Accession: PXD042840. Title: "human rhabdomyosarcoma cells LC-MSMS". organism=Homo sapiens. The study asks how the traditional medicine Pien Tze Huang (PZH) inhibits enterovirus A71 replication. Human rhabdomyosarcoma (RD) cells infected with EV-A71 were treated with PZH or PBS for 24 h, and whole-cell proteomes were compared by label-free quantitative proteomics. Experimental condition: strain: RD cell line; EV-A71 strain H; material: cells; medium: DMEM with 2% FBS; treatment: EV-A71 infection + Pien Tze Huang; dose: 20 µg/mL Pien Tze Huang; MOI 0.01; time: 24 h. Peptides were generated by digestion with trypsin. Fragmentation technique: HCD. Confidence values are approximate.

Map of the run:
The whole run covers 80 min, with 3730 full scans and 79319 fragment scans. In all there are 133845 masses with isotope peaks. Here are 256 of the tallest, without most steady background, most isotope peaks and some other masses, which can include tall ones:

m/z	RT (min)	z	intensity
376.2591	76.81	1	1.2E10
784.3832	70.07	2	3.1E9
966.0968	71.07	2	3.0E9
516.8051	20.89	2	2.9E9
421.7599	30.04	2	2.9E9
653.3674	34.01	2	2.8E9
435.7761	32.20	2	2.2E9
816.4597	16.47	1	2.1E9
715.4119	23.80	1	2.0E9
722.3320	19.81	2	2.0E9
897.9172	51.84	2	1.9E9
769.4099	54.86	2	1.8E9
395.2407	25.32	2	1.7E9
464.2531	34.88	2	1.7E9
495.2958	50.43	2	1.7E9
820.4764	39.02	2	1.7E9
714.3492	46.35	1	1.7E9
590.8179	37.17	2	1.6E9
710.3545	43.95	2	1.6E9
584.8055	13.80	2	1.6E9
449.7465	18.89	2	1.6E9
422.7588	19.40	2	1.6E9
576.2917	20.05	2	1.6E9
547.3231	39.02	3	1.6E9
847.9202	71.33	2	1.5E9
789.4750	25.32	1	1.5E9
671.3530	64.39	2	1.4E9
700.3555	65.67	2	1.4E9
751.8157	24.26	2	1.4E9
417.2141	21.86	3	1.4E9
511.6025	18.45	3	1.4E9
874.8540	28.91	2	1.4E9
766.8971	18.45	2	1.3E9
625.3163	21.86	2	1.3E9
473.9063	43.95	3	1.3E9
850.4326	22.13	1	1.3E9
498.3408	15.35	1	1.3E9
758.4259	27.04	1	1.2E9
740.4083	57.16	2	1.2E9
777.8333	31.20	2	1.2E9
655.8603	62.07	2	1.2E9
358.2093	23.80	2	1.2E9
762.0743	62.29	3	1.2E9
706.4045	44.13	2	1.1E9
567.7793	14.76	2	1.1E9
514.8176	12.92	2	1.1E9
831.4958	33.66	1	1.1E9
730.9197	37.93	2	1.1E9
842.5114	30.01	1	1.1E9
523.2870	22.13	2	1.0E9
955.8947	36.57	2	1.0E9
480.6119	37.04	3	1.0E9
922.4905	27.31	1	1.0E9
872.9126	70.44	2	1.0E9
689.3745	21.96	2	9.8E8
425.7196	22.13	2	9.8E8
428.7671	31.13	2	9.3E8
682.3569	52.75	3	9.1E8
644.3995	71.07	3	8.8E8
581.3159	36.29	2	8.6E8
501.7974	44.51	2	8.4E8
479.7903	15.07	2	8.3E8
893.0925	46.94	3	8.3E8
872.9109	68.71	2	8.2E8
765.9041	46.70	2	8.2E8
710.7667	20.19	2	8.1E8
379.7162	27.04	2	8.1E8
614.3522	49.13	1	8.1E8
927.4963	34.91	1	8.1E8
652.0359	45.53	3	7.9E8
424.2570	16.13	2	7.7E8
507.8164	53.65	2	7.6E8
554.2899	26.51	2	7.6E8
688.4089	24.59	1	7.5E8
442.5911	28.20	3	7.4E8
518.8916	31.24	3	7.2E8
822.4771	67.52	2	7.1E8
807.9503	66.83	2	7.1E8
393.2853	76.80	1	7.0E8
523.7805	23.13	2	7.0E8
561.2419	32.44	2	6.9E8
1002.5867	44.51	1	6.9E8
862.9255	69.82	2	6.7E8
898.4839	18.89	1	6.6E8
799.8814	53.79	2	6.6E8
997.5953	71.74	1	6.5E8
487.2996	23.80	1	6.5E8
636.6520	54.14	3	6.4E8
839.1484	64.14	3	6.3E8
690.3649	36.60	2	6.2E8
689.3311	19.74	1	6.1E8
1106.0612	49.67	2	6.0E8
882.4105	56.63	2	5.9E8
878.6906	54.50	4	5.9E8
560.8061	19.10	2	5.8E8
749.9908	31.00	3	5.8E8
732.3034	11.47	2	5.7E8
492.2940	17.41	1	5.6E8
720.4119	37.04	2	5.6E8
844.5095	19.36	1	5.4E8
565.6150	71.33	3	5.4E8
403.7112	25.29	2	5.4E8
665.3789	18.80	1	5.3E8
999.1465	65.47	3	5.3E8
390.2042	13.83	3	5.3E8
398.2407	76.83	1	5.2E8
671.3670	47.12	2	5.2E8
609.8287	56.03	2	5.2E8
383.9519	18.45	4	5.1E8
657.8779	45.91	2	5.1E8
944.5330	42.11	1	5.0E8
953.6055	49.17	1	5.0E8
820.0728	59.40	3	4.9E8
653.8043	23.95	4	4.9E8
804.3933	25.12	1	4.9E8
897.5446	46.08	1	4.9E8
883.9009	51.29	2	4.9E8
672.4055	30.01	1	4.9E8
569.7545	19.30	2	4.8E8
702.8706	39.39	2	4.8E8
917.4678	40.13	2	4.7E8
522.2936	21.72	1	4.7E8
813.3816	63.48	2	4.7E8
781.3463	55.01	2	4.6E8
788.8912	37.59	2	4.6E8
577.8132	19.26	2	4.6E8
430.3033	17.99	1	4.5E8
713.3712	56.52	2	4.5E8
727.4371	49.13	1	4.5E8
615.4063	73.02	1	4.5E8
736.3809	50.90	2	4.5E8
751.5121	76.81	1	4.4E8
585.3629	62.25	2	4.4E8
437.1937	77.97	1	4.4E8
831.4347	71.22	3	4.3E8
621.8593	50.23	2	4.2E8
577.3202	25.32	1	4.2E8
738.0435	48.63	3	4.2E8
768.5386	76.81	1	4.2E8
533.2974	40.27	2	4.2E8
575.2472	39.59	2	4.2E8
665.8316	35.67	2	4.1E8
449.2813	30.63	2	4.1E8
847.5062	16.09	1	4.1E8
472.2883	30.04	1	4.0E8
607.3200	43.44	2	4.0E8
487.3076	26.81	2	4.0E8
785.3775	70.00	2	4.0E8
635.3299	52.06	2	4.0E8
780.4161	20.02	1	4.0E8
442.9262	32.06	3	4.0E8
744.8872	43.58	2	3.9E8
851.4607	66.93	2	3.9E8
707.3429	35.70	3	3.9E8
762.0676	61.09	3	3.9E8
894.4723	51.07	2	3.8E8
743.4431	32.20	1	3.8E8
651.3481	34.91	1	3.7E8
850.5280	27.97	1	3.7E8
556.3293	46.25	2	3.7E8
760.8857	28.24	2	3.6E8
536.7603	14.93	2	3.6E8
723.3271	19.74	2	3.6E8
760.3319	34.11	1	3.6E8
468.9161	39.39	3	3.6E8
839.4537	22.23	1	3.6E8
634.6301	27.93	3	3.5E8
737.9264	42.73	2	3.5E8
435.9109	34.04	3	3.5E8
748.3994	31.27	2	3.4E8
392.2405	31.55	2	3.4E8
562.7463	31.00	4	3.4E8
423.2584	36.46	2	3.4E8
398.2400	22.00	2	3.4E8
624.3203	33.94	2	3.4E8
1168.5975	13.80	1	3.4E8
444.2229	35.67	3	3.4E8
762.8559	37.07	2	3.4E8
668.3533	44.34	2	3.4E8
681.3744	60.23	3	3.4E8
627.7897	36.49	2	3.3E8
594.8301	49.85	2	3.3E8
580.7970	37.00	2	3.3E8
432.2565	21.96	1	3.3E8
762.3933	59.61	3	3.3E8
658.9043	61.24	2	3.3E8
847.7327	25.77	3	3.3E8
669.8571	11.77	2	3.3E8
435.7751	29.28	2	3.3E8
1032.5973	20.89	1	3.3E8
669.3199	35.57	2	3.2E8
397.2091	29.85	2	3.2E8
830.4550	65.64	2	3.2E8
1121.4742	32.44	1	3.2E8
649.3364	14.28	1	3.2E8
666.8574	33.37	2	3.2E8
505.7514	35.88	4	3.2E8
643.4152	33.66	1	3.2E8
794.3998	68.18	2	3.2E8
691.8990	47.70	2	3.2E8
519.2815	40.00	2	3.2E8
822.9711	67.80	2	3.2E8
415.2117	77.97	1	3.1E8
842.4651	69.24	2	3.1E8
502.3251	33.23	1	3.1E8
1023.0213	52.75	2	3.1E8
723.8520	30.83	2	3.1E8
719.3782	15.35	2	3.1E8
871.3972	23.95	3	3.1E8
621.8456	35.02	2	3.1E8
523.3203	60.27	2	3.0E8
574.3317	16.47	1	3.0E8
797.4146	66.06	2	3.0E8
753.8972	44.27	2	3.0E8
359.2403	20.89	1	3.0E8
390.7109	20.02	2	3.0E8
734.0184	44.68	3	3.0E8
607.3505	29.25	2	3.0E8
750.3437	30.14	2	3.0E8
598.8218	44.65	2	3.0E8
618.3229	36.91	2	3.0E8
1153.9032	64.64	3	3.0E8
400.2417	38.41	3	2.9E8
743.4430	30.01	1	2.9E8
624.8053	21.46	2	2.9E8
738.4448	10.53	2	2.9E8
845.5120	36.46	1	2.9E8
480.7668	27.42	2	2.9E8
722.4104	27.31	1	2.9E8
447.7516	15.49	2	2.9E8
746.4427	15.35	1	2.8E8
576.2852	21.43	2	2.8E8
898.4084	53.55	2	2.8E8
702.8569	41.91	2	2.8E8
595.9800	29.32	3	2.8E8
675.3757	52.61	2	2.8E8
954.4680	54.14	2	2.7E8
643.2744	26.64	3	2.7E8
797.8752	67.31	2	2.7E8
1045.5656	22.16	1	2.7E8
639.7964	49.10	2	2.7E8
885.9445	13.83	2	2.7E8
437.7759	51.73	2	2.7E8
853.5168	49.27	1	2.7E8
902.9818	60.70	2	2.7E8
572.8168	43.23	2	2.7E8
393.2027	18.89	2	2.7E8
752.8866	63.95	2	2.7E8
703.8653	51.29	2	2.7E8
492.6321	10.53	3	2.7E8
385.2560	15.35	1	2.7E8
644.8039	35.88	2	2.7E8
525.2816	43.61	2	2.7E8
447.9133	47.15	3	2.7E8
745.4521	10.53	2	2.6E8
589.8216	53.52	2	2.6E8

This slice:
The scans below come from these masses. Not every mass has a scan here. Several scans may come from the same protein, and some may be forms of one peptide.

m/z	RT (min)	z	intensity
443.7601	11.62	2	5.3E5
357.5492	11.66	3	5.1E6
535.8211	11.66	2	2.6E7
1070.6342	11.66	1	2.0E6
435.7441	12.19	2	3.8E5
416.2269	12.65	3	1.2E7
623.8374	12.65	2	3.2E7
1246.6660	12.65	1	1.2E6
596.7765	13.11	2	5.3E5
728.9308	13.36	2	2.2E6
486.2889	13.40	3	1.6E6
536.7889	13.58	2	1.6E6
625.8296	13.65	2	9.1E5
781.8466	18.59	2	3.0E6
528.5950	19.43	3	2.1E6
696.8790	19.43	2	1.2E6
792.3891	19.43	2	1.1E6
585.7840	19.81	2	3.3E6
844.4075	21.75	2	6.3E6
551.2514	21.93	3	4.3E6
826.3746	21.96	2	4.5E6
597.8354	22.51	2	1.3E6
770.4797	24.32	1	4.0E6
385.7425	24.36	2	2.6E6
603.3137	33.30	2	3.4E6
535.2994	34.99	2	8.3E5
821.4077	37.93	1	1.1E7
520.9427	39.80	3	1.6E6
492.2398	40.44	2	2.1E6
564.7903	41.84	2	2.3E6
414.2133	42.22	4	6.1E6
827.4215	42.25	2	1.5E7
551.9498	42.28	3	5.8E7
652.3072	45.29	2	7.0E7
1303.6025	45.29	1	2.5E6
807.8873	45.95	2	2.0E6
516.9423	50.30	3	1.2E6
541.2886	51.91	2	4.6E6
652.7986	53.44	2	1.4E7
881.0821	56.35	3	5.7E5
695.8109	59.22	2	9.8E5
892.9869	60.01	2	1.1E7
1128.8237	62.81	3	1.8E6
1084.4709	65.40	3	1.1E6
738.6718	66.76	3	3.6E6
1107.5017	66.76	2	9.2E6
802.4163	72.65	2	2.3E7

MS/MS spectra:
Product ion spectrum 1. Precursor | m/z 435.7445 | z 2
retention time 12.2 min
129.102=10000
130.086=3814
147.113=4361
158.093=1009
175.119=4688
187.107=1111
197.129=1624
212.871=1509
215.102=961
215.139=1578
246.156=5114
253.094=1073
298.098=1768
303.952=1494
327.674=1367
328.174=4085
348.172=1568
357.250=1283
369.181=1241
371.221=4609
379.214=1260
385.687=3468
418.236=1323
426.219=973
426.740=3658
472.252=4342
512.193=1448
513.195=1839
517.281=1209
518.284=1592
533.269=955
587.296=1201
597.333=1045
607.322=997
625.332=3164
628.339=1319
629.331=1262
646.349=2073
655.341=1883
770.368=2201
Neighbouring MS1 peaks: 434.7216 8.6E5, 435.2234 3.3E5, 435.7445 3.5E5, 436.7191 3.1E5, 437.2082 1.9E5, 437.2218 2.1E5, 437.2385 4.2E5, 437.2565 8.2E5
Assigned peaks:
175.119	y1 +R
246.156	y2 +A
472.252	y4 +PE
371.221	y6²⁺ +LR
625.332	b5
158.093	y1-NH3
607.322	b5-H2O
215.139	a2
597.333	a5
426.740	precursor-H2O²⁺
Peptide call: ELRPEAR
Reliability: very likely
Source protein: PHD finger protein 23 (PHF23, Q9BUL5) (or a close relative)

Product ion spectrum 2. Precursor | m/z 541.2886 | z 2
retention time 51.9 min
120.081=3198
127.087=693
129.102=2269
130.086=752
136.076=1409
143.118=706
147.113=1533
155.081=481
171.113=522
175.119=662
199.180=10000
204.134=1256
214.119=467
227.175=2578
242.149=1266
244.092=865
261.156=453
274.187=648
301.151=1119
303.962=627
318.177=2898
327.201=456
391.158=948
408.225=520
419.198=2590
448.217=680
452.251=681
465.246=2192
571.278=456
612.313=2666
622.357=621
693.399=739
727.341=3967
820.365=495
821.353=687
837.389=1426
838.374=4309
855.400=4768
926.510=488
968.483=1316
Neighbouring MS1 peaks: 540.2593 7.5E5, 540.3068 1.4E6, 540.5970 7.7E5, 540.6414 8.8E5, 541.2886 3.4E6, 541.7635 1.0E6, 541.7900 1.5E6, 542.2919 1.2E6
Assigned peaks:
147.113	y1 +K
204.134	y2 +G
318.177	y3 +N
465.246	y4 +F
612.313	y5 +F
727.341	y6 +D
855.400	y7 +Q
968.483	y8 +L
227.175	b2 +LL
129.102	y1-H2O
130.086	y1-NH3
301.151	y3-NH3
448.217	y4-NH3
837.389	y7-H2O
838.374	y7-NH3
419.198	y7-H2O²⁺
452.251	b4-H2O
199.180	a2
242.149	internal-LQ
244.092	internal-QD
391.158	internal-QDF
120.081	immonium F
Peptide call: LLQDFFNGK
Reliability: near certain
Source protein: Heat shock cognate 71 kDa protein (HSPA8, P11142) (or a close relative)

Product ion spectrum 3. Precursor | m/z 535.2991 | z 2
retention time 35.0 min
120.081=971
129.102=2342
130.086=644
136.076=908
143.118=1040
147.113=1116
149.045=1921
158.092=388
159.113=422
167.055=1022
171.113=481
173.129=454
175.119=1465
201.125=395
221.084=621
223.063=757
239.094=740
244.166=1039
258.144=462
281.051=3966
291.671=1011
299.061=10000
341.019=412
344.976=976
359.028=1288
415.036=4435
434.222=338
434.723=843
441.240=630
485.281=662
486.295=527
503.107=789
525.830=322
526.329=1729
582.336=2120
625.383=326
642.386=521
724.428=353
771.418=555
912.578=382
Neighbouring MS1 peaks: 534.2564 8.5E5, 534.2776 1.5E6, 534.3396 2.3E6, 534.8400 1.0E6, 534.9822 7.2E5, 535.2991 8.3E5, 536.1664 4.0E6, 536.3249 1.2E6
Assigned peaks:
147.113	y1 +K
244.166	y2 +P
486.295	y4 +EL
642.386	y6 +GV
771.418	y7 +E
171.113	b2 +GL
129.102	y1-H2O
130.086	y1-NH3
441.240	y8-H2O²⁺
143.118	a2
Peptide call: GLQEGVELPK
Reliability: very likely
Source protein: NF-kappa-B inhibitor-interacting Ras-like protein 1 (NKIRAS1, Q9NYS0)

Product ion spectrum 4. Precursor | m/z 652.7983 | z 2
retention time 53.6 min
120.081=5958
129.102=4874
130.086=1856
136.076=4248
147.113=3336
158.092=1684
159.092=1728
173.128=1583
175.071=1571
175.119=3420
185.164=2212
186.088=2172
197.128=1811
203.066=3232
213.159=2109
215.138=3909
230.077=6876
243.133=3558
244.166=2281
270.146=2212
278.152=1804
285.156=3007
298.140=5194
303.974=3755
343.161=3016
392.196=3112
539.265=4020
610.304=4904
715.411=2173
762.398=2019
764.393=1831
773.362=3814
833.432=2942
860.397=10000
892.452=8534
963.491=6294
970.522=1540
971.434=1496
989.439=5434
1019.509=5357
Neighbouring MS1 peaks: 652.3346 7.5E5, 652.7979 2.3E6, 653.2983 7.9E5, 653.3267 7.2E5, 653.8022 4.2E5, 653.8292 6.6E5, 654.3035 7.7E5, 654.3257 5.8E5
Assigned peaks:
147.113	y1 +K
278.152	y2 +M
392.196	y3 +N
539.265	y4 +F
610.304	y5 +A
773.362	y6 +Y
860.397	y7 +S
989.439	y8 +E
203.066	b2 +N(+0.98)S
129.102	y1-H2O
130.086	y1-NH3
971.434	y8-H2O
298.140	b3-H2O
175.071	a2
215.138	internal-LE-CO
243.133	internal-LE
120.081	immonium F
136.076	immonium Y
Peptide call: N(+0.98)SLESYAFNMK
Reliability: near certain
Source protein: Heat shock cognate 71 kDa protein (HSPA8, P11142)

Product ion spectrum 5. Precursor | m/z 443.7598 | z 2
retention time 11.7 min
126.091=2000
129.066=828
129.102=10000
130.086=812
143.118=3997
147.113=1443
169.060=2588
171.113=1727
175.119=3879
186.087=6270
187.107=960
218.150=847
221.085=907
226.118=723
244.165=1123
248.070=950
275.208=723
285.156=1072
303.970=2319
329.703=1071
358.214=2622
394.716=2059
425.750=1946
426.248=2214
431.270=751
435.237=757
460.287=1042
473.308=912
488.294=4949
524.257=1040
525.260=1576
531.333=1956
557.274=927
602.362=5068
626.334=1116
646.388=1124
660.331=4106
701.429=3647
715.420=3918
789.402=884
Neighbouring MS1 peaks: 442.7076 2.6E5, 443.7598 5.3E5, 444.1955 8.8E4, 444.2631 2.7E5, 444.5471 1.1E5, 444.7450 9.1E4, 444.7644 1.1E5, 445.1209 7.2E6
Assigned peaks:
147.113	y1 +K
275.208	y2 +K
460.287	y4 +AN
602.362	y6 +AA
701.429	y7 +V
186.087	b2 +GQ
285.156	b3 +V
129.102	y1-H2O
130.086	y1-NH3
169.060	b2-NH3
Peptide call: GQVAAANKK
Reliability: near certain
Source protein: Small ribosomal subunit protein eS19 (RPS19, P39019)

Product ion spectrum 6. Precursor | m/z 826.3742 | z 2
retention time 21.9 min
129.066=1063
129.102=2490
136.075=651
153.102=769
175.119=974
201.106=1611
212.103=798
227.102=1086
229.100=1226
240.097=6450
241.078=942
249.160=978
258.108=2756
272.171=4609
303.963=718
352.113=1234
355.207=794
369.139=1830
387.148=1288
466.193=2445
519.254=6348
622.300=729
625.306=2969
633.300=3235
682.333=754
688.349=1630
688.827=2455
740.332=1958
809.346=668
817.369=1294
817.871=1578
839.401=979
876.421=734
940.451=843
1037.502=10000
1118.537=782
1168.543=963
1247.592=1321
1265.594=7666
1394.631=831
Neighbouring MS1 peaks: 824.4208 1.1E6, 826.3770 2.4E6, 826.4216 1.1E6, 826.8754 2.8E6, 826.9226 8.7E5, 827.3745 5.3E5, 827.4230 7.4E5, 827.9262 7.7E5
Assigned peaks:
175.119	y1 +R
272.171	y2 +P
625.306	y5 +SHE
740.332	y6 +D
839.401	y7 +V
940.451	y8 +T
1037.502	y9 +P
519.254	y9²⁺
1168.543	y10 +M
1265.594	y11 +P
633.300	y11²⁺
1394.631	y12 +E
258.108	b2 +EQ
387.148	b3 +E
1247.592	y11-H2O
240.097	b2-H2O
369.139	b3-H2O
466.193	b4-H2O
817.369	precursor-H2O²⁺
201.106	internal-PM-CO
227.102	internal-EP
229.100	internal-PM
817.871	precursor-H2O²⁺ iso1
Peptide call: EQEPMPTVDSHEPR
Reliability: near certain
Source protein: Jupiter microtubule associated homolog 2 (JPT2, Q9H910)

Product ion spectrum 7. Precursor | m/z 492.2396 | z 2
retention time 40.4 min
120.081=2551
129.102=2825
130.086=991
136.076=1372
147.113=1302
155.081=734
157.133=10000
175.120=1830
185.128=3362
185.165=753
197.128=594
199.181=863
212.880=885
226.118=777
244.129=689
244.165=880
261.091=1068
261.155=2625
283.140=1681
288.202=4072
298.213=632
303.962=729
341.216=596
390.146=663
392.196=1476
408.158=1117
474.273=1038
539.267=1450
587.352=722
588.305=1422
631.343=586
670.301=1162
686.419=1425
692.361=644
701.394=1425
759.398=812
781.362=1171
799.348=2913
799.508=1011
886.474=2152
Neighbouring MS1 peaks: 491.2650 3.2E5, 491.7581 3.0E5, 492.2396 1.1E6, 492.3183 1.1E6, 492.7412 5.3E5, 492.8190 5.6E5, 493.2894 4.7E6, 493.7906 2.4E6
Assigned peaks:
147.113	y1 +K
261.155	y2 +N
392.196	y3 +M
539.267	y4 +F
670.301	y5 +M
799.348	y6 +E
185.128	b2 +AI
129.102	y1-H2O
130.086	y1-NH3
244.129	y2-NH3
157.133	a2
261.091	internal-EM
390.146	internal-EMF-H2O
408.158	internal-EMF
120.081	immonium F
Peptide call: AIEMFMNK
Reliability: near certain
Source protein: Bystin (BYSL, Q13895)
Further peaks fit a co-eluting peptide: ALLVQVVNK (2+), giving b3 298.213, y5 587.352, y6 686.419, y7 799.508

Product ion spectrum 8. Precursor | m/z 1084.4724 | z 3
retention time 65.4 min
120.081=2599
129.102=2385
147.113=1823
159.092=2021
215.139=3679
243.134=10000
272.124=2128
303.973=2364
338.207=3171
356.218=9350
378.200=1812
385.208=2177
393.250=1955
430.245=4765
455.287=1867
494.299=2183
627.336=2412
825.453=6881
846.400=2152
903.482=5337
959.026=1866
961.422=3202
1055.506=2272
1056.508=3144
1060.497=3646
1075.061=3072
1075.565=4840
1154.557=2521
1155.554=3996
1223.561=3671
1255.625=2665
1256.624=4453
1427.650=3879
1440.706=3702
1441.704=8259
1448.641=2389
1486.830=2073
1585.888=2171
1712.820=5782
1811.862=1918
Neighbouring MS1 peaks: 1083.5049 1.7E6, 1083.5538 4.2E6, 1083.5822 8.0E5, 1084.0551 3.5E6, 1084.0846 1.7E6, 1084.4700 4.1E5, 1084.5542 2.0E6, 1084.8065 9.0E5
Assigned peaks:
147.113	y1 +K
430.245	y3 +PW
846.400	y7
961.422	y8 +D
1060.497	y9 +V
1223.561	y10 +Y
1427.650	y12 +GF
129.102	y1-H2O
120.081	immonium F
159.092	immonium W
Peptide call: GC(+57.02)NIKGEDESWDFGTGAGFYVDATEDPWK
Reliability: very likely
Source protein: S-formylglutathione hydrolase (ESD, P10768)

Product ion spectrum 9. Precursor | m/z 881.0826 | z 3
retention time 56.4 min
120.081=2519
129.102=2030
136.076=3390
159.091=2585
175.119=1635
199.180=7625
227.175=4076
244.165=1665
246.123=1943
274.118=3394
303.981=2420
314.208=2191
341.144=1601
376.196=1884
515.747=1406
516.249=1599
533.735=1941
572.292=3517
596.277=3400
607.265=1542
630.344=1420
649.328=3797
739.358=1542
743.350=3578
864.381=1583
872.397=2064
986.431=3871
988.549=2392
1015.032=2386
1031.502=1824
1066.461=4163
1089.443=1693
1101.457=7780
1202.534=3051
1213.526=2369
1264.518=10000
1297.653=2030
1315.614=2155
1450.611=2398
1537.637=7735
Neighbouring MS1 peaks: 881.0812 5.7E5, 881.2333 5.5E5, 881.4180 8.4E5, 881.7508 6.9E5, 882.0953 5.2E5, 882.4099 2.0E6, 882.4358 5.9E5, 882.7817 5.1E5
Assigned peaks:
175.119	y1 +R
739.358	y5
1066.461	y8 +PDD
533.735	y8²⁺
1213.526	y9 +F
607.265	y9²⁺
1089.443	b10
1202.534	b11 +L
1315.614	b12 +I
120.081	immonium F
Peptide call: DRTSGNVEDDLIIFPDDC(+57.02)EFKR
Reliability: very likely
Source protein: Proteasomal ubiquitin receptor ADRM1 (ADRM1, Q16186)

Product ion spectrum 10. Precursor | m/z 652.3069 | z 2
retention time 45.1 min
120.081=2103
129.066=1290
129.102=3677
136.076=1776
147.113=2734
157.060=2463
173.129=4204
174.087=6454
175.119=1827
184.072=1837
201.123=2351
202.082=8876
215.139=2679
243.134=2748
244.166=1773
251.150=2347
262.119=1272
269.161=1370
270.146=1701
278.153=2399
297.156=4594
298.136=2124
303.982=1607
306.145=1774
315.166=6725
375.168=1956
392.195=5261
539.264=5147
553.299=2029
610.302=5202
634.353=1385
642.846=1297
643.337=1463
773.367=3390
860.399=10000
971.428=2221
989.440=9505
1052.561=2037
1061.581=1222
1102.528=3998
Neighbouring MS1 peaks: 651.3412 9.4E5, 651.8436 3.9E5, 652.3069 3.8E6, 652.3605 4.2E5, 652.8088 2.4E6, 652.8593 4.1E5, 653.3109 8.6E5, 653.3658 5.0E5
Compared with scan 4, this peptide measures about 0.98 Da lighter. The peaks in common include that scan's y1, y2, y3, y4, y5, y6, y7 and y8. Moved by the same mass: that scan's b2 to 202.082.
Assigned peaks:
147.113	y1 +K
278.153	y2 +M
392.195	y3 +N
539.264	y4 +F
610.302	y5 +A
773.367	y6 +Y
860.399	y7 +S
989.440	y8 +E
1102.528	y9 +L
202.082	b2 +NS
315.166	b3 +L
129.102	y1-H2O
375.168	y3-NH3
971.428	y8-H2O
184.072	b2-H2O
297.156	b3-H2O
298.136	b3-NH3
174.087	a2
173.129	internal-SL-CO
201.123	internal-SL
215.139	internal-LE-CO
243.134	internal-LE
262.119	internal-FN
120.081	immonium F
136.076	immonium Y
Peptide call: NSLESYAFNMK
Reliability: near certain
Source protein: Heat shock cognate 71 kDa protein (HSPA8, P11142)

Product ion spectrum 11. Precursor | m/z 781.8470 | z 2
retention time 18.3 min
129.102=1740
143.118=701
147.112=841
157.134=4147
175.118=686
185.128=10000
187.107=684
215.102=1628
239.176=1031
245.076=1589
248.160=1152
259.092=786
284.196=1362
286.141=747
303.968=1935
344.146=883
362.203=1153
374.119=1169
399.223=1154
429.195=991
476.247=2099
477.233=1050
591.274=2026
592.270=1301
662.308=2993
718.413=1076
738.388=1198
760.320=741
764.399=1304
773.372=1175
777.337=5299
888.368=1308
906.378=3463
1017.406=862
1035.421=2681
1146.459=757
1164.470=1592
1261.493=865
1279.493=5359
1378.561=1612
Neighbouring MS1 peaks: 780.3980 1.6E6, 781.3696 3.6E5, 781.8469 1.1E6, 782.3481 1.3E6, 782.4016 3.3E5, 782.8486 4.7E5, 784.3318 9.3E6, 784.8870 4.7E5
Assigned peaks:
147.112	y1 +K
248.160	y2 +T
362.203	y3 +N
476.247	y4 +N
591.274	y5 +D
662.308	y6 +A
777.337	y7 +N(+0.98)
906.378	y8 +E
1035.421	y9 +E
1164.470	y10 +E
1279.493	y11 +D
1378.561	y12 +V
185.128	b2 +LA
284.196	b3 +V
399.223	b4 +D
129.102	y1-H2O
888.368	y8-H2O
1017.406	y9-H2O
1146.459	y10-H2O
157.134	a2
187.107	internal-VD-CO
215.102	internal-VD
245.076	internal-DE
259.092	internal-EE
286.141	internal-AVD
344.146	internal-VDE
374.119	internal-DEE
Peptide call: LAVDEEEN(+0.98)ADNNTK
Reliability: near certain
Source protein: Transferrin receptor protein 1 (TFRC, P02786)

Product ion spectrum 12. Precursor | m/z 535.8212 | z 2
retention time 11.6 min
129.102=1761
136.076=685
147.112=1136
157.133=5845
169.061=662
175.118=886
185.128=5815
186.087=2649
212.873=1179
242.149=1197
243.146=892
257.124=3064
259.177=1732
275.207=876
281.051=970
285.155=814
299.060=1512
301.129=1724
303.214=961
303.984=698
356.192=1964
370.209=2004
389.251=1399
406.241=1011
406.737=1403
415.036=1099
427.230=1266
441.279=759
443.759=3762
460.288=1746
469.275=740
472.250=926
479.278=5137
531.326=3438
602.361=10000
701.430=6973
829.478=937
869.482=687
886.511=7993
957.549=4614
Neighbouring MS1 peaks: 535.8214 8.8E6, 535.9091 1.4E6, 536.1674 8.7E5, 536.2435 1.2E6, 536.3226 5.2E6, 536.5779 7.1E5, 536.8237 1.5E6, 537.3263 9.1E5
Against scan 5, this peptide measures about 184.12 Da heavier. Recurring here: that scan's y1, y2, y4, y6 and y7. Shifted by that mass: scan 5's b2 to 370.209 (b4 here), b3 to 469.275 (b5 here).
Assigned peaks:
147.112	y1 +K
275.207	y2 +K
389.251	y3 +N
460.288	y4 +A
531.326	y5 +A
602.361	y6 +A
701.430	y7 +V
886.511	y9 +GQ
443.759	y9²⁺
957.549	y10 +A
479.278	y10²⁺
185.128	b2 +IA
242.149	b3 +G
370.209	b4 +Q
469.275	b5 +V
129.102	y1-H2O
406.737	y8-NH3²⁺
869.482	y9-NH3
157.133	a2
441.279	a5
186.087	internal-GQ
243.146	internal-NK
257.124	internal-AGQ
285.155	internal-GQV
356.192	internal-AGQV
Peptide call: IAGQVAAANKK
Reliability: near certain
Source protein: Small ribosomal subunit protein eS19 (RPS19, P39019)

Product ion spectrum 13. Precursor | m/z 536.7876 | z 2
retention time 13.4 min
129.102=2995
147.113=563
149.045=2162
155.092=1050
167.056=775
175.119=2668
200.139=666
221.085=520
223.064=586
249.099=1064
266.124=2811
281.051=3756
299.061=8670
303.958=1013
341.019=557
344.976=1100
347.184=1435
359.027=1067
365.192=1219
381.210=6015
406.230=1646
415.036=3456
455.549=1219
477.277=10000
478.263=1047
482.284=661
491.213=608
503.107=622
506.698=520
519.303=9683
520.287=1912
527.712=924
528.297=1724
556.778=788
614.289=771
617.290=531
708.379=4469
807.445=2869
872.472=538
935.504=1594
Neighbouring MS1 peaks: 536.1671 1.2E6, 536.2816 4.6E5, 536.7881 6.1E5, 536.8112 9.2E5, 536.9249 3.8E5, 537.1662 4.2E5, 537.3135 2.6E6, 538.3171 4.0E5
Assigned peaks:
175.119	y1 +R
482.284	y4 +GLH
708.379	y6 +PE
807.445	y7 +V
935.504	y8 +Q
266.124	b2 +HQ
365.192	b3 +V
249.099	b2-NH3
347.184	b3-H2O
Peptide call: HQVPEGLHR
Reliability: near certain
Source protein: Cadherin-15 (CDH15, P55291)

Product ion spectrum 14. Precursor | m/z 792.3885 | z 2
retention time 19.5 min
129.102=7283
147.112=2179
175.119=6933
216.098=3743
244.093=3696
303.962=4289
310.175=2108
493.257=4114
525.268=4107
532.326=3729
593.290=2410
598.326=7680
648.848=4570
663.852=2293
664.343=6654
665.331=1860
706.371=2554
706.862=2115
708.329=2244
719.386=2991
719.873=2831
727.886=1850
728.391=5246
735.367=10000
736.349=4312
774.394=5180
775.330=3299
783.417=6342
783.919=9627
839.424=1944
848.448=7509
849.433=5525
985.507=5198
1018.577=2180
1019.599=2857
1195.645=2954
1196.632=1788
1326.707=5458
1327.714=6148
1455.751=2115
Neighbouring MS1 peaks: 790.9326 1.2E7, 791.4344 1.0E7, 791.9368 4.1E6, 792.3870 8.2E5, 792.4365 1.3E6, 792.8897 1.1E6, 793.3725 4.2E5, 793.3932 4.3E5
Assigned peaks:
175.119	y1 +R
593.290	y5
735.367	y7 +AA
848.448	y8 +L
985.507	y9 +H
493.257	y9²⁺
1195.645	y11 +PL
598.326	y11²⁺
648.848	y12²⁺ +T
532.326	internal-PLHLA
Peptide call: GDDTPLHLAASHGHR
Reliability: near certain
Source protein: Scaffold protein ILK (ILK, Q13418)

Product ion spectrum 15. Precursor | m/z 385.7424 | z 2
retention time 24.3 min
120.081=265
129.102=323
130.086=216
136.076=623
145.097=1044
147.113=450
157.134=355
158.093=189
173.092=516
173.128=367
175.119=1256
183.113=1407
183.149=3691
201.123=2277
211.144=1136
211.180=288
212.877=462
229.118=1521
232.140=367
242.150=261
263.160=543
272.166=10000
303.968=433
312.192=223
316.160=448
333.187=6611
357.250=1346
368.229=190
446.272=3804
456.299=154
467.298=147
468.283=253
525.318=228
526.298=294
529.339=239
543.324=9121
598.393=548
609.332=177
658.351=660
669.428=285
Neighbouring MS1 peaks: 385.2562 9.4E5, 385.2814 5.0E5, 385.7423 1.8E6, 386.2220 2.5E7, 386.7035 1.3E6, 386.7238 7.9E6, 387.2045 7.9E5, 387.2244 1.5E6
Assigned peaks:
147.113	y1 +K
357.250	y3 +PL
598.393	y5 +LQ
669.428	y6 +A
173.092	b2 +TA
129.102	y1-H2O
130.086	y1-NH3
467.298	y4-H2O
468.283	y4-NH3
145.097	a2
Peptide call: TALQPLK
Reliability: very likely
Source protein: CD276 antigen (CD276, Q5ZPR3)

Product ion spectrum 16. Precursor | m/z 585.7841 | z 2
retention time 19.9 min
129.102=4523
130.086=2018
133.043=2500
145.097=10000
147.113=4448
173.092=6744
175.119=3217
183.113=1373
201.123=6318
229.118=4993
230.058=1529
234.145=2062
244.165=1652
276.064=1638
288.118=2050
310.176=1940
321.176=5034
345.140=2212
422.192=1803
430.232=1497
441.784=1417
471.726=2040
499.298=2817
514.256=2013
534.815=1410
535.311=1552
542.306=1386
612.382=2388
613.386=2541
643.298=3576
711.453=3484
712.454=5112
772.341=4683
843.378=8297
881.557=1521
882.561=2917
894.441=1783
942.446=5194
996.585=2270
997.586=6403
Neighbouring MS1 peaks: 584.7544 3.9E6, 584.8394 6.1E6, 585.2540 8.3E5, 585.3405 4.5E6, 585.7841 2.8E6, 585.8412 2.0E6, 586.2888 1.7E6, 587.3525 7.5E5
Assigned peaks:
175.119	y1 +R
514.256	y4 +MAH
643.298	y5 +E
772.341	y6 +E
843.378	y7 +A
422.192	y7²⁺
942.446	y8 +V
471.726	y8²⁺
229.118	b2 +EV
310.176	b3-H2O
201.123	a2
Peptide call: EVVAEEMAHR
Reliability: near certain
Source protein: Formin-binding protein 1-like (FNBP1L, Q5T0N5)

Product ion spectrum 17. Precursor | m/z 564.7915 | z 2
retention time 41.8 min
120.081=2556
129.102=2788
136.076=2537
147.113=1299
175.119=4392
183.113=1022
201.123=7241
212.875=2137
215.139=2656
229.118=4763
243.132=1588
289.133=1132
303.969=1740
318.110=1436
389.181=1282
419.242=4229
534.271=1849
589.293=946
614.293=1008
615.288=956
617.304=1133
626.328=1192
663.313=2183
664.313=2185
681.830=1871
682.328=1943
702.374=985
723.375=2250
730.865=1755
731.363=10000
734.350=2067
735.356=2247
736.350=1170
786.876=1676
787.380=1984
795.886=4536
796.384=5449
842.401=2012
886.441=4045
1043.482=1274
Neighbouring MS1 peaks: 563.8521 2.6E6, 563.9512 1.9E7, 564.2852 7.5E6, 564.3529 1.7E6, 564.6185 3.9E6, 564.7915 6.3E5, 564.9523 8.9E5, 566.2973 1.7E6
Assigned peaks:
175.119	y1 +R
723.375	y6
886.441	y7 +Y
243.132	b2 +LE
215.139	a2
120.081	immonium F
136.076	immonium Y
Peptide call: LEYSNFSIR
Reliability: very likely
Source protein: Acylphosphatase-2 (ACYP2, P14621)

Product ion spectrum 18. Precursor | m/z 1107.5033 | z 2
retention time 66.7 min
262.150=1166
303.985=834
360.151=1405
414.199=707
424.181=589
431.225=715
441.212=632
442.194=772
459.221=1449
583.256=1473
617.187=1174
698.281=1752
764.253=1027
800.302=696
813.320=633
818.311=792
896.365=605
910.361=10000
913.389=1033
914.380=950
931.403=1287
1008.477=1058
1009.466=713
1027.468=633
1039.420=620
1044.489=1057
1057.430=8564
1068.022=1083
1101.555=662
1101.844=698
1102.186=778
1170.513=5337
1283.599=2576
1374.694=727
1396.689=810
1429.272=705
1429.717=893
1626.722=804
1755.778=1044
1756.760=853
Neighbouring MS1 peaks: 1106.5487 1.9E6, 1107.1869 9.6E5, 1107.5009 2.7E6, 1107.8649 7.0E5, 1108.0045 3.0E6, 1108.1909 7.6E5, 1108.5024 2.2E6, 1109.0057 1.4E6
Assigned peaks:
583.256	y4
698.281	y5 +D
813.320	y6 +D
910.361	y7 +P
1057.430	y8 +F
1170.513	y9 +I
1283.599	y10 +I
1396.689	y11 +L
1626.722	y13 +DD
1755.778	y14 +E
360.151	b4
459.221	b5 +V
818.311	b8 +EDD
931.403	b9 +L
1044.489	b10 +I
1039.420	y8-H2O
441.212	b5-H2O
442.194	b5-NH3
800.302	b8-H2O
913.389	b9-H2O
914.380	b9-NH3
1027.468	b10-NH3
431.225	a5
617.187	internal-PDDC(+57.02)E
764.253	internal-PDDC(+57.02)EF
Peptide call: TSGNVEDDLIIFPDDC(+57.02)EFK
Reliability: near certain
Source protein: Proteasomal ubiquitin receptor ADRM1 (ADRM1, Q16186)

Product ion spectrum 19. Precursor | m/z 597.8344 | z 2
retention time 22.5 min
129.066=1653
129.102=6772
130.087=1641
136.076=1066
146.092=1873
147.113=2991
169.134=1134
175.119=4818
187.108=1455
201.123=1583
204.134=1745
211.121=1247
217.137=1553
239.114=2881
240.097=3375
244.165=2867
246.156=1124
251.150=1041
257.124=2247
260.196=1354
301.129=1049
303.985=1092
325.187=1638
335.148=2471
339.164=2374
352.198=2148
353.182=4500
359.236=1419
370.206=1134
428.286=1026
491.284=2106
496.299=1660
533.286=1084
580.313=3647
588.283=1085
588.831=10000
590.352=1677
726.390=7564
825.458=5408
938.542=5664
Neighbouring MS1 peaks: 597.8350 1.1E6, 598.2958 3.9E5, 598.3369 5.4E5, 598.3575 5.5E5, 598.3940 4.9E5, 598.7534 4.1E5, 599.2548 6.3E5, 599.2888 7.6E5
Assigned peaks:
175.119	y1 +R
246.156	y2 +A
359.236	y3 +L
496.299	y4 +H
726.390	y6 +ET
825.458	y7 +V
938.542	y8 +L
257.124	b2 +QQ
370.206	b3 +L
239.114	b2-H2O
240.097	b2-NH3
352.198	b3-H2O
353.182	b3-NH3
580.313	b5-H2O
588.831	precursor-H2O²⁺
251.150	internal-HL
Peptide call: QQLVETHLAR
Reliability: near certain
Source protein: Amyloid beta precursor like protein 2 (APLP2, Q06481)

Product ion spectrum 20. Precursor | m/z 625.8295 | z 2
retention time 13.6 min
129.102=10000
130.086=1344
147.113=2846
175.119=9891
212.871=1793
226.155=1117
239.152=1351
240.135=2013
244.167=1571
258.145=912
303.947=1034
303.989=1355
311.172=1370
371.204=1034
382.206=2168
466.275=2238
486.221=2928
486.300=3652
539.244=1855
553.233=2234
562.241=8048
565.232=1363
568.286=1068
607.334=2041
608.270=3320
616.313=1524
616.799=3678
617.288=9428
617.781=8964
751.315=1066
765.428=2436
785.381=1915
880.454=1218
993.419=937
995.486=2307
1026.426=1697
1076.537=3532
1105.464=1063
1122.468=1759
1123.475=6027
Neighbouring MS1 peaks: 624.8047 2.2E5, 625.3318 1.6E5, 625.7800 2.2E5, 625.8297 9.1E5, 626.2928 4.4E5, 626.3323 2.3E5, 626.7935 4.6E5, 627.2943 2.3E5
Assigned peaks:
175.119	y1 +R
466.275	y3 +YK
765.428	y6 +VAE
880.454	y7 +D
995.486	y8 +D
371.204	b3 +VRD
785.381	b7
1076.537	b9 +YK
239.152	b2-NH3
Peptide call: VRDDVAEYKR
Reliability: near certain
Source protein: Bystin (BYSL, Q13895)

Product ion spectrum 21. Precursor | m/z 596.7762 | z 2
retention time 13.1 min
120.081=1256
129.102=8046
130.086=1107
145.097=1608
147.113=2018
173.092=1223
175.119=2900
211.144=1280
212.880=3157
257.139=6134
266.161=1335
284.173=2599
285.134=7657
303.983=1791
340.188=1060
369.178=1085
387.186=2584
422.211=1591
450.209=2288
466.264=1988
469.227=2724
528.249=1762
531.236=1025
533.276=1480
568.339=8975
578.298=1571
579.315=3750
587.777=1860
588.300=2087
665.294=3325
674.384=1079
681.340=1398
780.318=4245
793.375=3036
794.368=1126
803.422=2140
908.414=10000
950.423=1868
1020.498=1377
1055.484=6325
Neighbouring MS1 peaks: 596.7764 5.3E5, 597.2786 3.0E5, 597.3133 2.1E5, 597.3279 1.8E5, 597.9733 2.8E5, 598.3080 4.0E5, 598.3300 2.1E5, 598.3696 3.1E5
Assigned peaks:
175.119	y1 +R
665.294	y5
780.318	y6 +D
908.414	y7 +K
1055.484	y8 +F
285.134	b2 +HF
257.139	a2
120.081	immonium F
Peptide call: HFKDEEMTR
Reliability: near certain
Source protein: Transcription elongation factor A protein-like 7 (TCEAL7, Q9BRU2)

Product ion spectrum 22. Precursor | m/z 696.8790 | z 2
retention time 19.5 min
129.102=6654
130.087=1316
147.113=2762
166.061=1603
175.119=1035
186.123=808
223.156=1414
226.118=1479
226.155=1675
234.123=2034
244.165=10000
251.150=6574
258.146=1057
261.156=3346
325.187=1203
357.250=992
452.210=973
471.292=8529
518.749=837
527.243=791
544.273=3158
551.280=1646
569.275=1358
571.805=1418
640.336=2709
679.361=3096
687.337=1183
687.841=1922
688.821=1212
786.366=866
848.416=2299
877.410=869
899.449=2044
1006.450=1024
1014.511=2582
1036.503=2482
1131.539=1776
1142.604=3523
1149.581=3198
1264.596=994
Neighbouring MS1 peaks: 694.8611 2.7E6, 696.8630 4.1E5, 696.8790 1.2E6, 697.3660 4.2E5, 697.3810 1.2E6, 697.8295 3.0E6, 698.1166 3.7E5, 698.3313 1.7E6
Assigned peaks:
147.113	y1 +K
244.165	y2 +P
357.250	y3 +I
1014.511	y9
1142.604	y10 +K
571.805	y10²⁺
640.336	y11²⁺ +H
251.150	b2 +LH
1036.503	b9
1149.581	b10 +I
129.102	y1-H2O
130.087	y1-NH3
226.155	y2-H2O
223.156	a2
Peptide call: LHKGENIEDIPK
Reliability: near certain
Source protein: Coiled-coil domain-containing protein 25 (CCDC25, Q86WR0)
Further peaks fit a co-eluting peptide: KGTVEGFEPADNK (2+), giving b2 186.123, y2 261.156, y5 544.273, b8 848.416, y8 877.410, y9 1006.450

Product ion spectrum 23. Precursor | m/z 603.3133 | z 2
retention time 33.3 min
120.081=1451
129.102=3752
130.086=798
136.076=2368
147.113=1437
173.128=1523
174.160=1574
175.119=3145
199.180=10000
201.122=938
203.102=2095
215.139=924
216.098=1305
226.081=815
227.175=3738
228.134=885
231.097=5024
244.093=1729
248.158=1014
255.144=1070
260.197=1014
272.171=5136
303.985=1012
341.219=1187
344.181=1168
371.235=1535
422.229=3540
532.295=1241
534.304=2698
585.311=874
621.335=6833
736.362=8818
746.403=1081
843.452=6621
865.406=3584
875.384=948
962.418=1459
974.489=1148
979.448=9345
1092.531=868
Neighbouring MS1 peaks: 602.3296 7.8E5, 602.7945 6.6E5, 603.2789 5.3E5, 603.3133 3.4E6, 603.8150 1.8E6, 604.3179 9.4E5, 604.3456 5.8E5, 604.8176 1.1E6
Assigned peaks:
175.119	y1 +R
272.171	y2 +P
534.304	y4 +YV
621.335	y5 +S
736.362	y6 +N(+0.98)
865.406	y7 +E
979.448	y8 +N
1092.531	y9 +L
227.175	b2 +LL
341.219	b3 +N
255.144	y2-NH3
962.418	y8-NH3
199.180	a2
216.098	internal-NE-CO
226.081	internal-NE-H2O
228.134	internal-LN
244.093	internal-NE
136.076	immonium Y
Peptide call: LLNEN(+0.98)SYVPR
Reliability: near certain
Source protein: Transferrin receptor protein 1 (TFRC, P02786)

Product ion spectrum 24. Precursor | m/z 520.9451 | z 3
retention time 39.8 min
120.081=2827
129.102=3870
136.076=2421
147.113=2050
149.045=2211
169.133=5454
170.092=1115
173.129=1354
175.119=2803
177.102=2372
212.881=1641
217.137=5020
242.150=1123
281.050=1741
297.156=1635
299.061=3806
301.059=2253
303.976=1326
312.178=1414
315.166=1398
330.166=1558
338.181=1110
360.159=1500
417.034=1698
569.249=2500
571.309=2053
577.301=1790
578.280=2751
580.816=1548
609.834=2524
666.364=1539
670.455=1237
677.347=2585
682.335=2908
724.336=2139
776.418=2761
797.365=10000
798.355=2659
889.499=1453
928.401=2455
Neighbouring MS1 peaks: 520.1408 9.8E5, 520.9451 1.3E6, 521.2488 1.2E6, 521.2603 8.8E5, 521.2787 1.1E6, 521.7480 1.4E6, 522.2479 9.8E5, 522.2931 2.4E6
Assigned peaks:
175.119	y1 +R
312.178	y2 +H
578.280	y4 +HE
677.347	y5 +V
776.418	y6 +V
889.499	y7 +L
609.834	y10²⁺ +TDL
Peptide call: AN(+0.98)GVTDLLVVHEHR
Reliability: near certain
Source protein: U3 small nucleolar ribonucleoprotein protein IMP4 (IMP4, Q96G21)

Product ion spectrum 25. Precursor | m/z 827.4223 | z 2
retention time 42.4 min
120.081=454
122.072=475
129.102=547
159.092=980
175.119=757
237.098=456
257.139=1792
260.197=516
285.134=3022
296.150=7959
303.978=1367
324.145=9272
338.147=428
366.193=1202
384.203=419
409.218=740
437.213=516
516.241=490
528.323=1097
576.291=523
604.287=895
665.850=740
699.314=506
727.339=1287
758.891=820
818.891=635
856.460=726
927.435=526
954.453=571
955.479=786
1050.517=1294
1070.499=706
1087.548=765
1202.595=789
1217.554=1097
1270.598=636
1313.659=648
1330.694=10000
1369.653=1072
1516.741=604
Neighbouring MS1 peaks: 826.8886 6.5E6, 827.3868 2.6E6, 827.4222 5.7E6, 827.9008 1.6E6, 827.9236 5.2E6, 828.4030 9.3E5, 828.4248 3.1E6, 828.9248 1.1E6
Assigned peaks:
528.323	y5
856.460	y8 +VND
1330.694	y12
665.850	y12²⁺
758.891	y13²⁺ +W
324.145	b2 +HW
699.314	b5 +PFM
129.102	y1-H2O
1313.659	y12-NH3
296.150	a2
120.081	immonium F
159.092	immonium W
Peptide call: HWPFMVVNDAGRPK
Reliability: very likely
Source protein: Heat shock cognate 71 kDa protein (HSPA8, P11142)

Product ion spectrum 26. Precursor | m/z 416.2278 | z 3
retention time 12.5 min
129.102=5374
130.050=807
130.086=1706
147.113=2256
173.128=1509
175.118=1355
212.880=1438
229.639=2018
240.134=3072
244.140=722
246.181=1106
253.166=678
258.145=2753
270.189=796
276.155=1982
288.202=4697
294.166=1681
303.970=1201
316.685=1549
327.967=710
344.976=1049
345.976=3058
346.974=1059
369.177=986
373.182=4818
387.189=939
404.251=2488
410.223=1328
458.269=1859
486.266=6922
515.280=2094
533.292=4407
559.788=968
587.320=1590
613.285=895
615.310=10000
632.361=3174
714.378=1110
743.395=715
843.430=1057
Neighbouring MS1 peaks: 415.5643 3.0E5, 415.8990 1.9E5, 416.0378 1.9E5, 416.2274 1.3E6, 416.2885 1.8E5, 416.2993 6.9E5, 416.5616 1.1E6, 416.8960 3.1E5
Assigned peaks:
147.113	y1 +K
404.251	y3 +EK
533.292	y4 +E
632.361	y5 +V
316.685	y5²⁺
559.788	y9²⁺
615.310	b5
714.378	b6 +V
129.102	y1-H2O
130.086	y1-NH3
515.280	y4-H2O
258.145	y4-H2O²⁺
240.134	b2-NH3
369.177	b3-NH3
410.223	precursor-H2O³⁺
387.189	internal-EEK
Peptide call: KQEQTVEEKK
Reliability: very likely
Could also be: KQEQTVEKEK (long shot)
Source protein: MORC family CW-type zinc finger protein 4 (MORC4, Q8TE76)

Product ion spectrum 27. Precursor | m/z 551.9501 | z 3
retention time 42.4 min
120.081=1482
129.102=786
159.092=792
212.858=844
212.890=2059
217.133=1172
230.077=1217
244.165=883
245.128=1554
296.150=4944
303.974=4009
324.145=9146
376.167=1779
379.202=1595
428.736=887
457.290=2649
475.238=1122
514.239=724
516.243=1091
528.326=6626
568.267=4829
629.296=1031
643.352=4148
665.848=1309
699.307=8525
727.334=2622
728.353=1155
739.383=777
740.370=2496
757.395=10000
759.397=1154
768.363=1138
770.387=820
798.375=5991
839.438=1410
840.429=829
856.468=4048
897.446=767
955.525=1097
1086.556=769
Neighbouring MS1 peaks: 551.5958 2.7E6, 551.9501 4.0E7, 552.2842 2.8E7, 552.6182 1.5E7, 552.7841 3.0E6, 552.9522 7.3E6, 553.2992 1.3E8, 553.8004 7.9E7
The same neutral mass as scan 25, in a different charge state and at about the same time. Recurring here: that scan's b2, b5, y5, y8 and y12²⁺.
Assigned peaks:
244.165	y2 +PK
457.290	y4 +GR
528.326	y5 +A
643.352	y6 +D
757.395	y7 +N
379.202	y7²⁺
856.468	y8 +V
428.736	y8²⁺
955.525	y9 +V
665.848	y12²⁺ +PFM
324.145	b2 +HW
568.267	b4 +PF
699.307	b5 +M
798.375	b6 +V
897.446	b7 +V
129.102	y1-H2O
739.383	y7-H2O
740.370	y7-NH3
839.438	y8-NH3
296.150	a2
217.133	internal-PF-CO
230.077	internal-ND
245.128	internal-PF
376.167	internal-PFM
475.238	internal-PFMV
120.081	immonium F
159.092	immonium W
Peptide call: HWPFMVVNDAGRPK
Reliability: near certain
Source protein: Heat shock cognate 71 kDa protein (HSPA8, P11142)

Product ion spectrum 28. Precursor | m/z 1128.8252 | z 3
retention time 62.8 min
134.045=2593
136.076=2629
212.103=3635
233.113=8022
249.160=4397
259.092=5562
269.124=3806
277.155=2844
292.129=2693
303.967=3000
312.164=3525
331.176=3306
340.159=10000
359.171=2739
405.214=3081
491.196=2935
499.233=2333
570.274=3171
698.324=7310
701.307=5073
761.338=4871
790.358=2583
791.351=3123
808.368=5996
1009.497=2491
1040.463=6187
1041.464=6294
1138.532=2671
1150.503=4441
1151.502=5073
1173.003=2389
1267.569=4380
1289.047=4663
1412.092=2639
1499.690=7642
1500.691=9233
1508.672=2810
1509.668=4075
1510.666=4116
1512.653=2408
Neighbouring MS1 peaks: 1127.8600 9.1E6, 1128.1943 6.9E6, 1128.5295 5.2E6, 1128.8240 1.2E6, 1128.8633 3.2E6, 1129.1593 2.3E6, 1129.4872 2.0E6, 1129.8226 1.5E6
Assigned peaks: none made
Peptide call: no peptide assigned

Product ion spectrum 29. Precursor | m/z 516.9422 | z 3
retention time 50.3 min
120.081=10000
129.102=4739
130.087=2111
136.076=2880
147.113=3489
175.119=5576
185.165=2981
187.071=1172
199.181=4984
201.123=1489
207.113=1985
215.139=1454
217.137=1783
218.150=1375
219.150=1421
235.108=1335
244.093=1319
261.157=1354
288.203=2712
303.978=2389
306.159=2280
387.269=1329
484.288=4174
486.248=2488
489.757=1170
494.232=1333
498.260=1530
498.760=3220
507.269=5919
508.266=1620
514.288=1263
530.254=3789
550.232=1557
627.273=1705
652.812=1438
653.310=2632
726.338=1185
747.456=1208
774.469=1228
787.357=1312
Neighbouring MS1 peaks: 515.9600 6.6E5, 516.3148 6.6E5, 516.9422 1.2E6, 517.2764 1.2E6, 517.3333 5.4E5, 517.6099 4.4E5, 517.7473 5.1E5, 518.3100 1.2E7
Assigned peaks:
147.113	y1 +K
261.157	y2 +N
129.102	y1-H2O
130.087	y1-NH3
486.248	y4-NH3
652.812	y11-H2O²⁺
653.310	y11-NH3²⁺
199.181	a2
120.081	immonium F
Peptide call: LLQDFFN(-17.03)GKELNK
Reliability: long shot
Could also be: LLQ(-17.03)DFFNGKELNK (long shot); LLQDFFNGKELN(-17.03)K (long shot)
Source protein: Heat shock cognate 71 kDa protein (HSPA8, P11142) (or a close relative), if the peptide is right

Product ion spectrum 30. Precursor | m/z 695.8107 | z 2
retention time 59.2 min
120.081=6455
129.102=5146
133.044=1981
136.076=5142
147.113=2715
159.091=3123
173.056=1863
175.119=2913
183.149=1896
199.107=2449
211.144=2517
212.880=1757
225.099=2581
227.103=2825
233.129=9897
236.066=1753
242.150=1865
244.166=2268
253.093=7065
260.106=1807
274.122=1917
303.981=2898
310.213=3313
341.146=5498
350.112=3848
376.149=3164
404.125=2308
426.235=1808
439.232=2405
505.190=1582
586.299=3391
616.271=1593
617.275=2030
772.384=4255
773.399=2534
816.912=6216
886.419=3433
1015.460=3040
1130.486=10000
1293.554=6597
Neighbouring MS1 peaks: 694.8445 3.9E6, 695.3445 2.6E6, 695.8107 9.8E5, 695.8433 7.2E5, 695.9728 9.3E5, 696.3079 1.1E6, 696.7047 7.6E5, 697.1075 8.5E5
Assigned peaks:
175.119	y1 +R
439.232	y3 +YT
586.299	y4 +F
772.384	y5 +W
886.419	y6 +N
1015.460	y7 +E
1130.486	y8 +D
1293.554	y9 +Y
376.149	b3 +PYD
505.190	b4 +E
233.129	a2
120.081	immonium F
136.076	immonium Y
159.091	immonium W
Peptide call: PYDENWFYTR
Reliability: near certain
Source protein: Small ribosomal subunit protein eS19 (RPS19, P39019)

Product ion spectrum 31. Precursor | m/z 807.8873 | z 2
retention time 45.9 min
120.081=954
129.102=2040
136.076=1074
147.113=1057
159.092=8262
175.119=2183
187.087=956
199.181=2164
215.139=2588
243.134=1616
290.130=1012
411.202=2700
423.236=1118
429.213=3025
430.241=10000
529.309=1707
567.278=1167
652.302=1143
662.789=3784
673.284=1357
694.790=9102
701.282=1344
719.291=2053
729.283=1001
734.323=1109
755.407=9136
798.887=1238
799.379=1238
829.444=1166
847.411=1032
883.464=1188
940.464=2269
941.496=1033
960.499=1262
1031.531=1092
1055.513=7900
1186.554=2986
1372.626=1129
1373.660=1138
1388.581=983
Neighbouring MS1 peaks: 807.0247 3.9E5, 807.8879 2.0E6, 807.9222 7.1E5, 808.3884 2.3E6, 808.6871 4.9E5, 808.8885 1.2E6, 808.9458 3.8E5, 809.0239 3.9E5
Assigned peaks:
175.119	y1 +R
430.241	y4 +PGT
529.309	y5 +V
755.407	y7 +PE
883.464	y8 +Q
1055.513	y10 +N(+0.98)G
1186.554	y11 +M
1372.626	y12 +W
243.134	b2 +EI
429.213	b3 +W
411.202	b3-H2O
215.139	a2
159.092	immonium W
Peptide call: EIWMN(+0.98)GQPEVPGTR
Reliability: near certain
Source protein: Protein eva-1 homolog A (EVA1A, Q9H8M9)

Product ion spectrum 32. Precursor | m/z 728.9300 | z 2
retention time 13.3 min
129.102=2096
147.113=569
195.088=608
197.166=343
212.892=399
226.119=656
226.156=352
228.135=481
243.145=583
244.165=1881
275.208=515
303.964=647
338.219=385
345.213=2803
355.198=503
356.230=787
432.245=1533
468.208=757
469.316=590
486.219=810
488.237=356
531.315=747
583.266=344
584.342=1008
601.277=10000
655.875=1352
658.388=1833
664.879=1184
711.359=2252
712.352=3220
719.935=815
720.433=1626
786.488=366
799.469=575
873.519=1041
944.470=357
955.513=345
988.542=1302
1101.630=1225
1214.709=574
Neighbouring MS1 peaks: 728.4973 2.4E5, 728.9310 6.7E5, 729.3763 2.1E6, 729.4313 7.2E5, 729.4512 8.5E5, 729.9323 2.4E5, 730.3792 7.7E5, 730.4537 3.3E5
Assigned peaks:
147.113	y1 +K
275.208	y2 +K
658.388	y6
786.488	y7 +K
873.519	y8 +S
988.542	y9 +D
1101.630	y10 +L
1214.709	y11 +I
664.879	y12²⁺ +N
243.145	b2 +KN
356.230	b3 +I
469.316	b4 +L
584.342	b5 +D
799.469	b7 +SK
655.875	b12²⁺
129.102	y1-H2O
226.119	b2-NH3
338.219	b3-H2O
Peptide call: KNILDSKPTANKK
Reliability: near certain
Source protein: Coronin-1C (CORO1C, Q9ULV4)

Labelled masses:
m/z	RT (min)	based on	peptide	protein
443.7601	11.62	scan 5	GQVAAANKK	RPS19
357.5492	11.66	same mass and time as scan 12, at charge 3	IAGQVAAANKK	RPS19
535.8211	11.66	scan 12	IAGQVAAANKK	RPS19
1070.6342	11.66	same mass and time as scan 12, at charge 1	IAGQVAAANKK	RPS19
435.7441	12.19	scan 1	ELRPEAR	PHF23 (or a close relative)
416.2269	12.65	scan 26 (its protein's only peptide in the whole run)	KQEQTVEEKK	MORC4 (rests on one peptide)
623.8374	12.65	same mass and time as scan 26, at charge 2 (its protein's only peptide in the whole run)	KQEQTVEEKK	MORC4 (rests on one peptide)
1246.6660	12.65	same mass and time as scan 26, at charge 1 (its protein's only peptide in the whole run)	KQEQTVEEKK	MORC4 (rests on one peptide)
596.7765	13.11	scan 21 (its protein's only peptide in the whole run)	HFKDEEMTR	TCEAL7 (rests on one peptide)
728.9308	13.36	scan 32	KNILDSKPTANKK	CORO1C
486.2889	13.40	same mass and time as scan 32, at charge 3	KNILDSKPTANKK	CORO1C
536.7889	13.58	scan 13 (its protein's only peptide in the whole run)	HQVPEGLHR	CDH15 (rests on one peptide)
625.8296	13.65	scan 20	VRDDVAEYKR	BYSL
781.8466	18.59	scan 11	LAVDEEEN(+0.98)ADNNTK	TFRC
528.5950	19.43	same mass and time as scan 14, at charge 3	GDDTPLHLAASHGHR	ILK
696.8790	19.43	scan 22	LHKGENIEDIPK	CCDC25
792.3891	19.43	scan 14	GDDTPLHLAASHGHR	ILK
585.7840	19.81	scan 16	EVVAEEMAHR	FNBP1L
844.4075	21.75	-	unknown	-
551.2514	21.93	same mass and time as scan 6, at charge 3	EQEPMPTVDSHEPR	JPT2
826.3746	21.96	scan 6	EQEPMPTVDSHEPR	JPT2
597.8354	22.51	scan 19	QQLVETHLAR	APLP2
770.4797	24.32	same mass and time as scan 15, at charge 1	TALQPLK	CD276
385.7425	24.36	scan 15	TALQPLK	CD276
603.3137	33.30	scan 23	LLNEN(+0.98)SYVPR	TFRC
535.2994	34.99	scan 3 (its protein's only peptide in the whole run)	GLQEGVELPK	NKIRAS1 (rests on one peptide)
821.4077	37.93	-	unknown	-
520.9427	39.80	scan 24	AN(+0.98)GVTDLLVVHEHR	IMP4
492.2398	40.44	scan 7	AIEMFMNK	BYSL
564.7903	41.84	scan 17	LEYSNFSIR	ACYP2
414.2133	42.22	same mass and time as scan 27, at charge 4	HWPFMVVNDAGRPK	HSPA8
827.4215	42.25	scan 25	HWPFMVVNDAGRPK	HSPA8
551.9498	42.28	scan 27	HWPFMVVNDAGRPK	HSPA8
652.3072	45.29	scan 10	NSLESYAFNMK	HSPA8
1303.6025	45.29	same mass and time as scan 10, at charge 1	NSLESYAFNMK	HSPA8
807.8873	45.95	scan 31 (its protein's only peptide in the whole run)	EIWMN(+0.98)GQPEVPGTR	EVA1A (rests on one peptide)
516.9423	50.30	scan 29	LLQDFFN(-17.03)GKELNK (only a guess)	HSPA8 (or a close relative), if the peptide is right
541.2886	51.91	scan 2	LLQDFFNGK	HSPA8 (or a close relative)
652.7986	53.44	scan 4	N(+0.98)SLESYAFNMK	HSPA8
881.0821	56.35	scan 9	DRTSGNVEDDLIIFPDDC(+57.02)EFKR	ADRM1
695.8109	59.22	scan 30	PYDENWFYTR	RPS19
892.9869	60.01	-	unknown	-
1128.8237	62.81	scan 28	unknown	-
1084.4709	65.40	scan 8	GC(+57.02)NIKGEDESWDFGTGAGFYVDATEDPWK	ESD
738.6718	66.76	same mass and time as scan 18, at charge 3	TSGNVEDDLIIFPDDC(+57.02)EFK	ADRM1
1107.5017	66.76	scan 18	TSGNVEDDLIIFPDDC(+57.02)EFK	ADRM1
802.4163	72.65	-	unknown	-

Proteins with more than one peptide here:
- Scans 2, 4, 10, 25 and 27: 3 peptides of Heat shock cognate 71 kDa protein (HSPA8, P11142). These scans cover residues 89-102, 349-357 and 540-550 of its 646 residues. 1 of the peptides could also come from a close relative. Scan 29 may belong here too.
- Scans 5, 12 and 30: 3 peptides of Small ribosomal subunit protein eS19 (RPS19, P39019). These scans cover residues 47-56 and 134-144 of its 145 residues.
- Scans 7 and 20: 2 peptides of Bystin (BYSL, Q13895). These scans cover residues 132-139 and 258-267 of its 437 residues.
- Scans 9 and 18: 2 peptides of Proteasomal ubiquitin receptor ADRM1 (ADRM1, Q16186). These scans cover residues 63-84 of its 407 residues.
- Scans 11 and 23: 2 peptides of Transferrin receptor protein 1 (TFRC, P02786). These scans cover residues 40-53 and 146-155 of its 760 residues.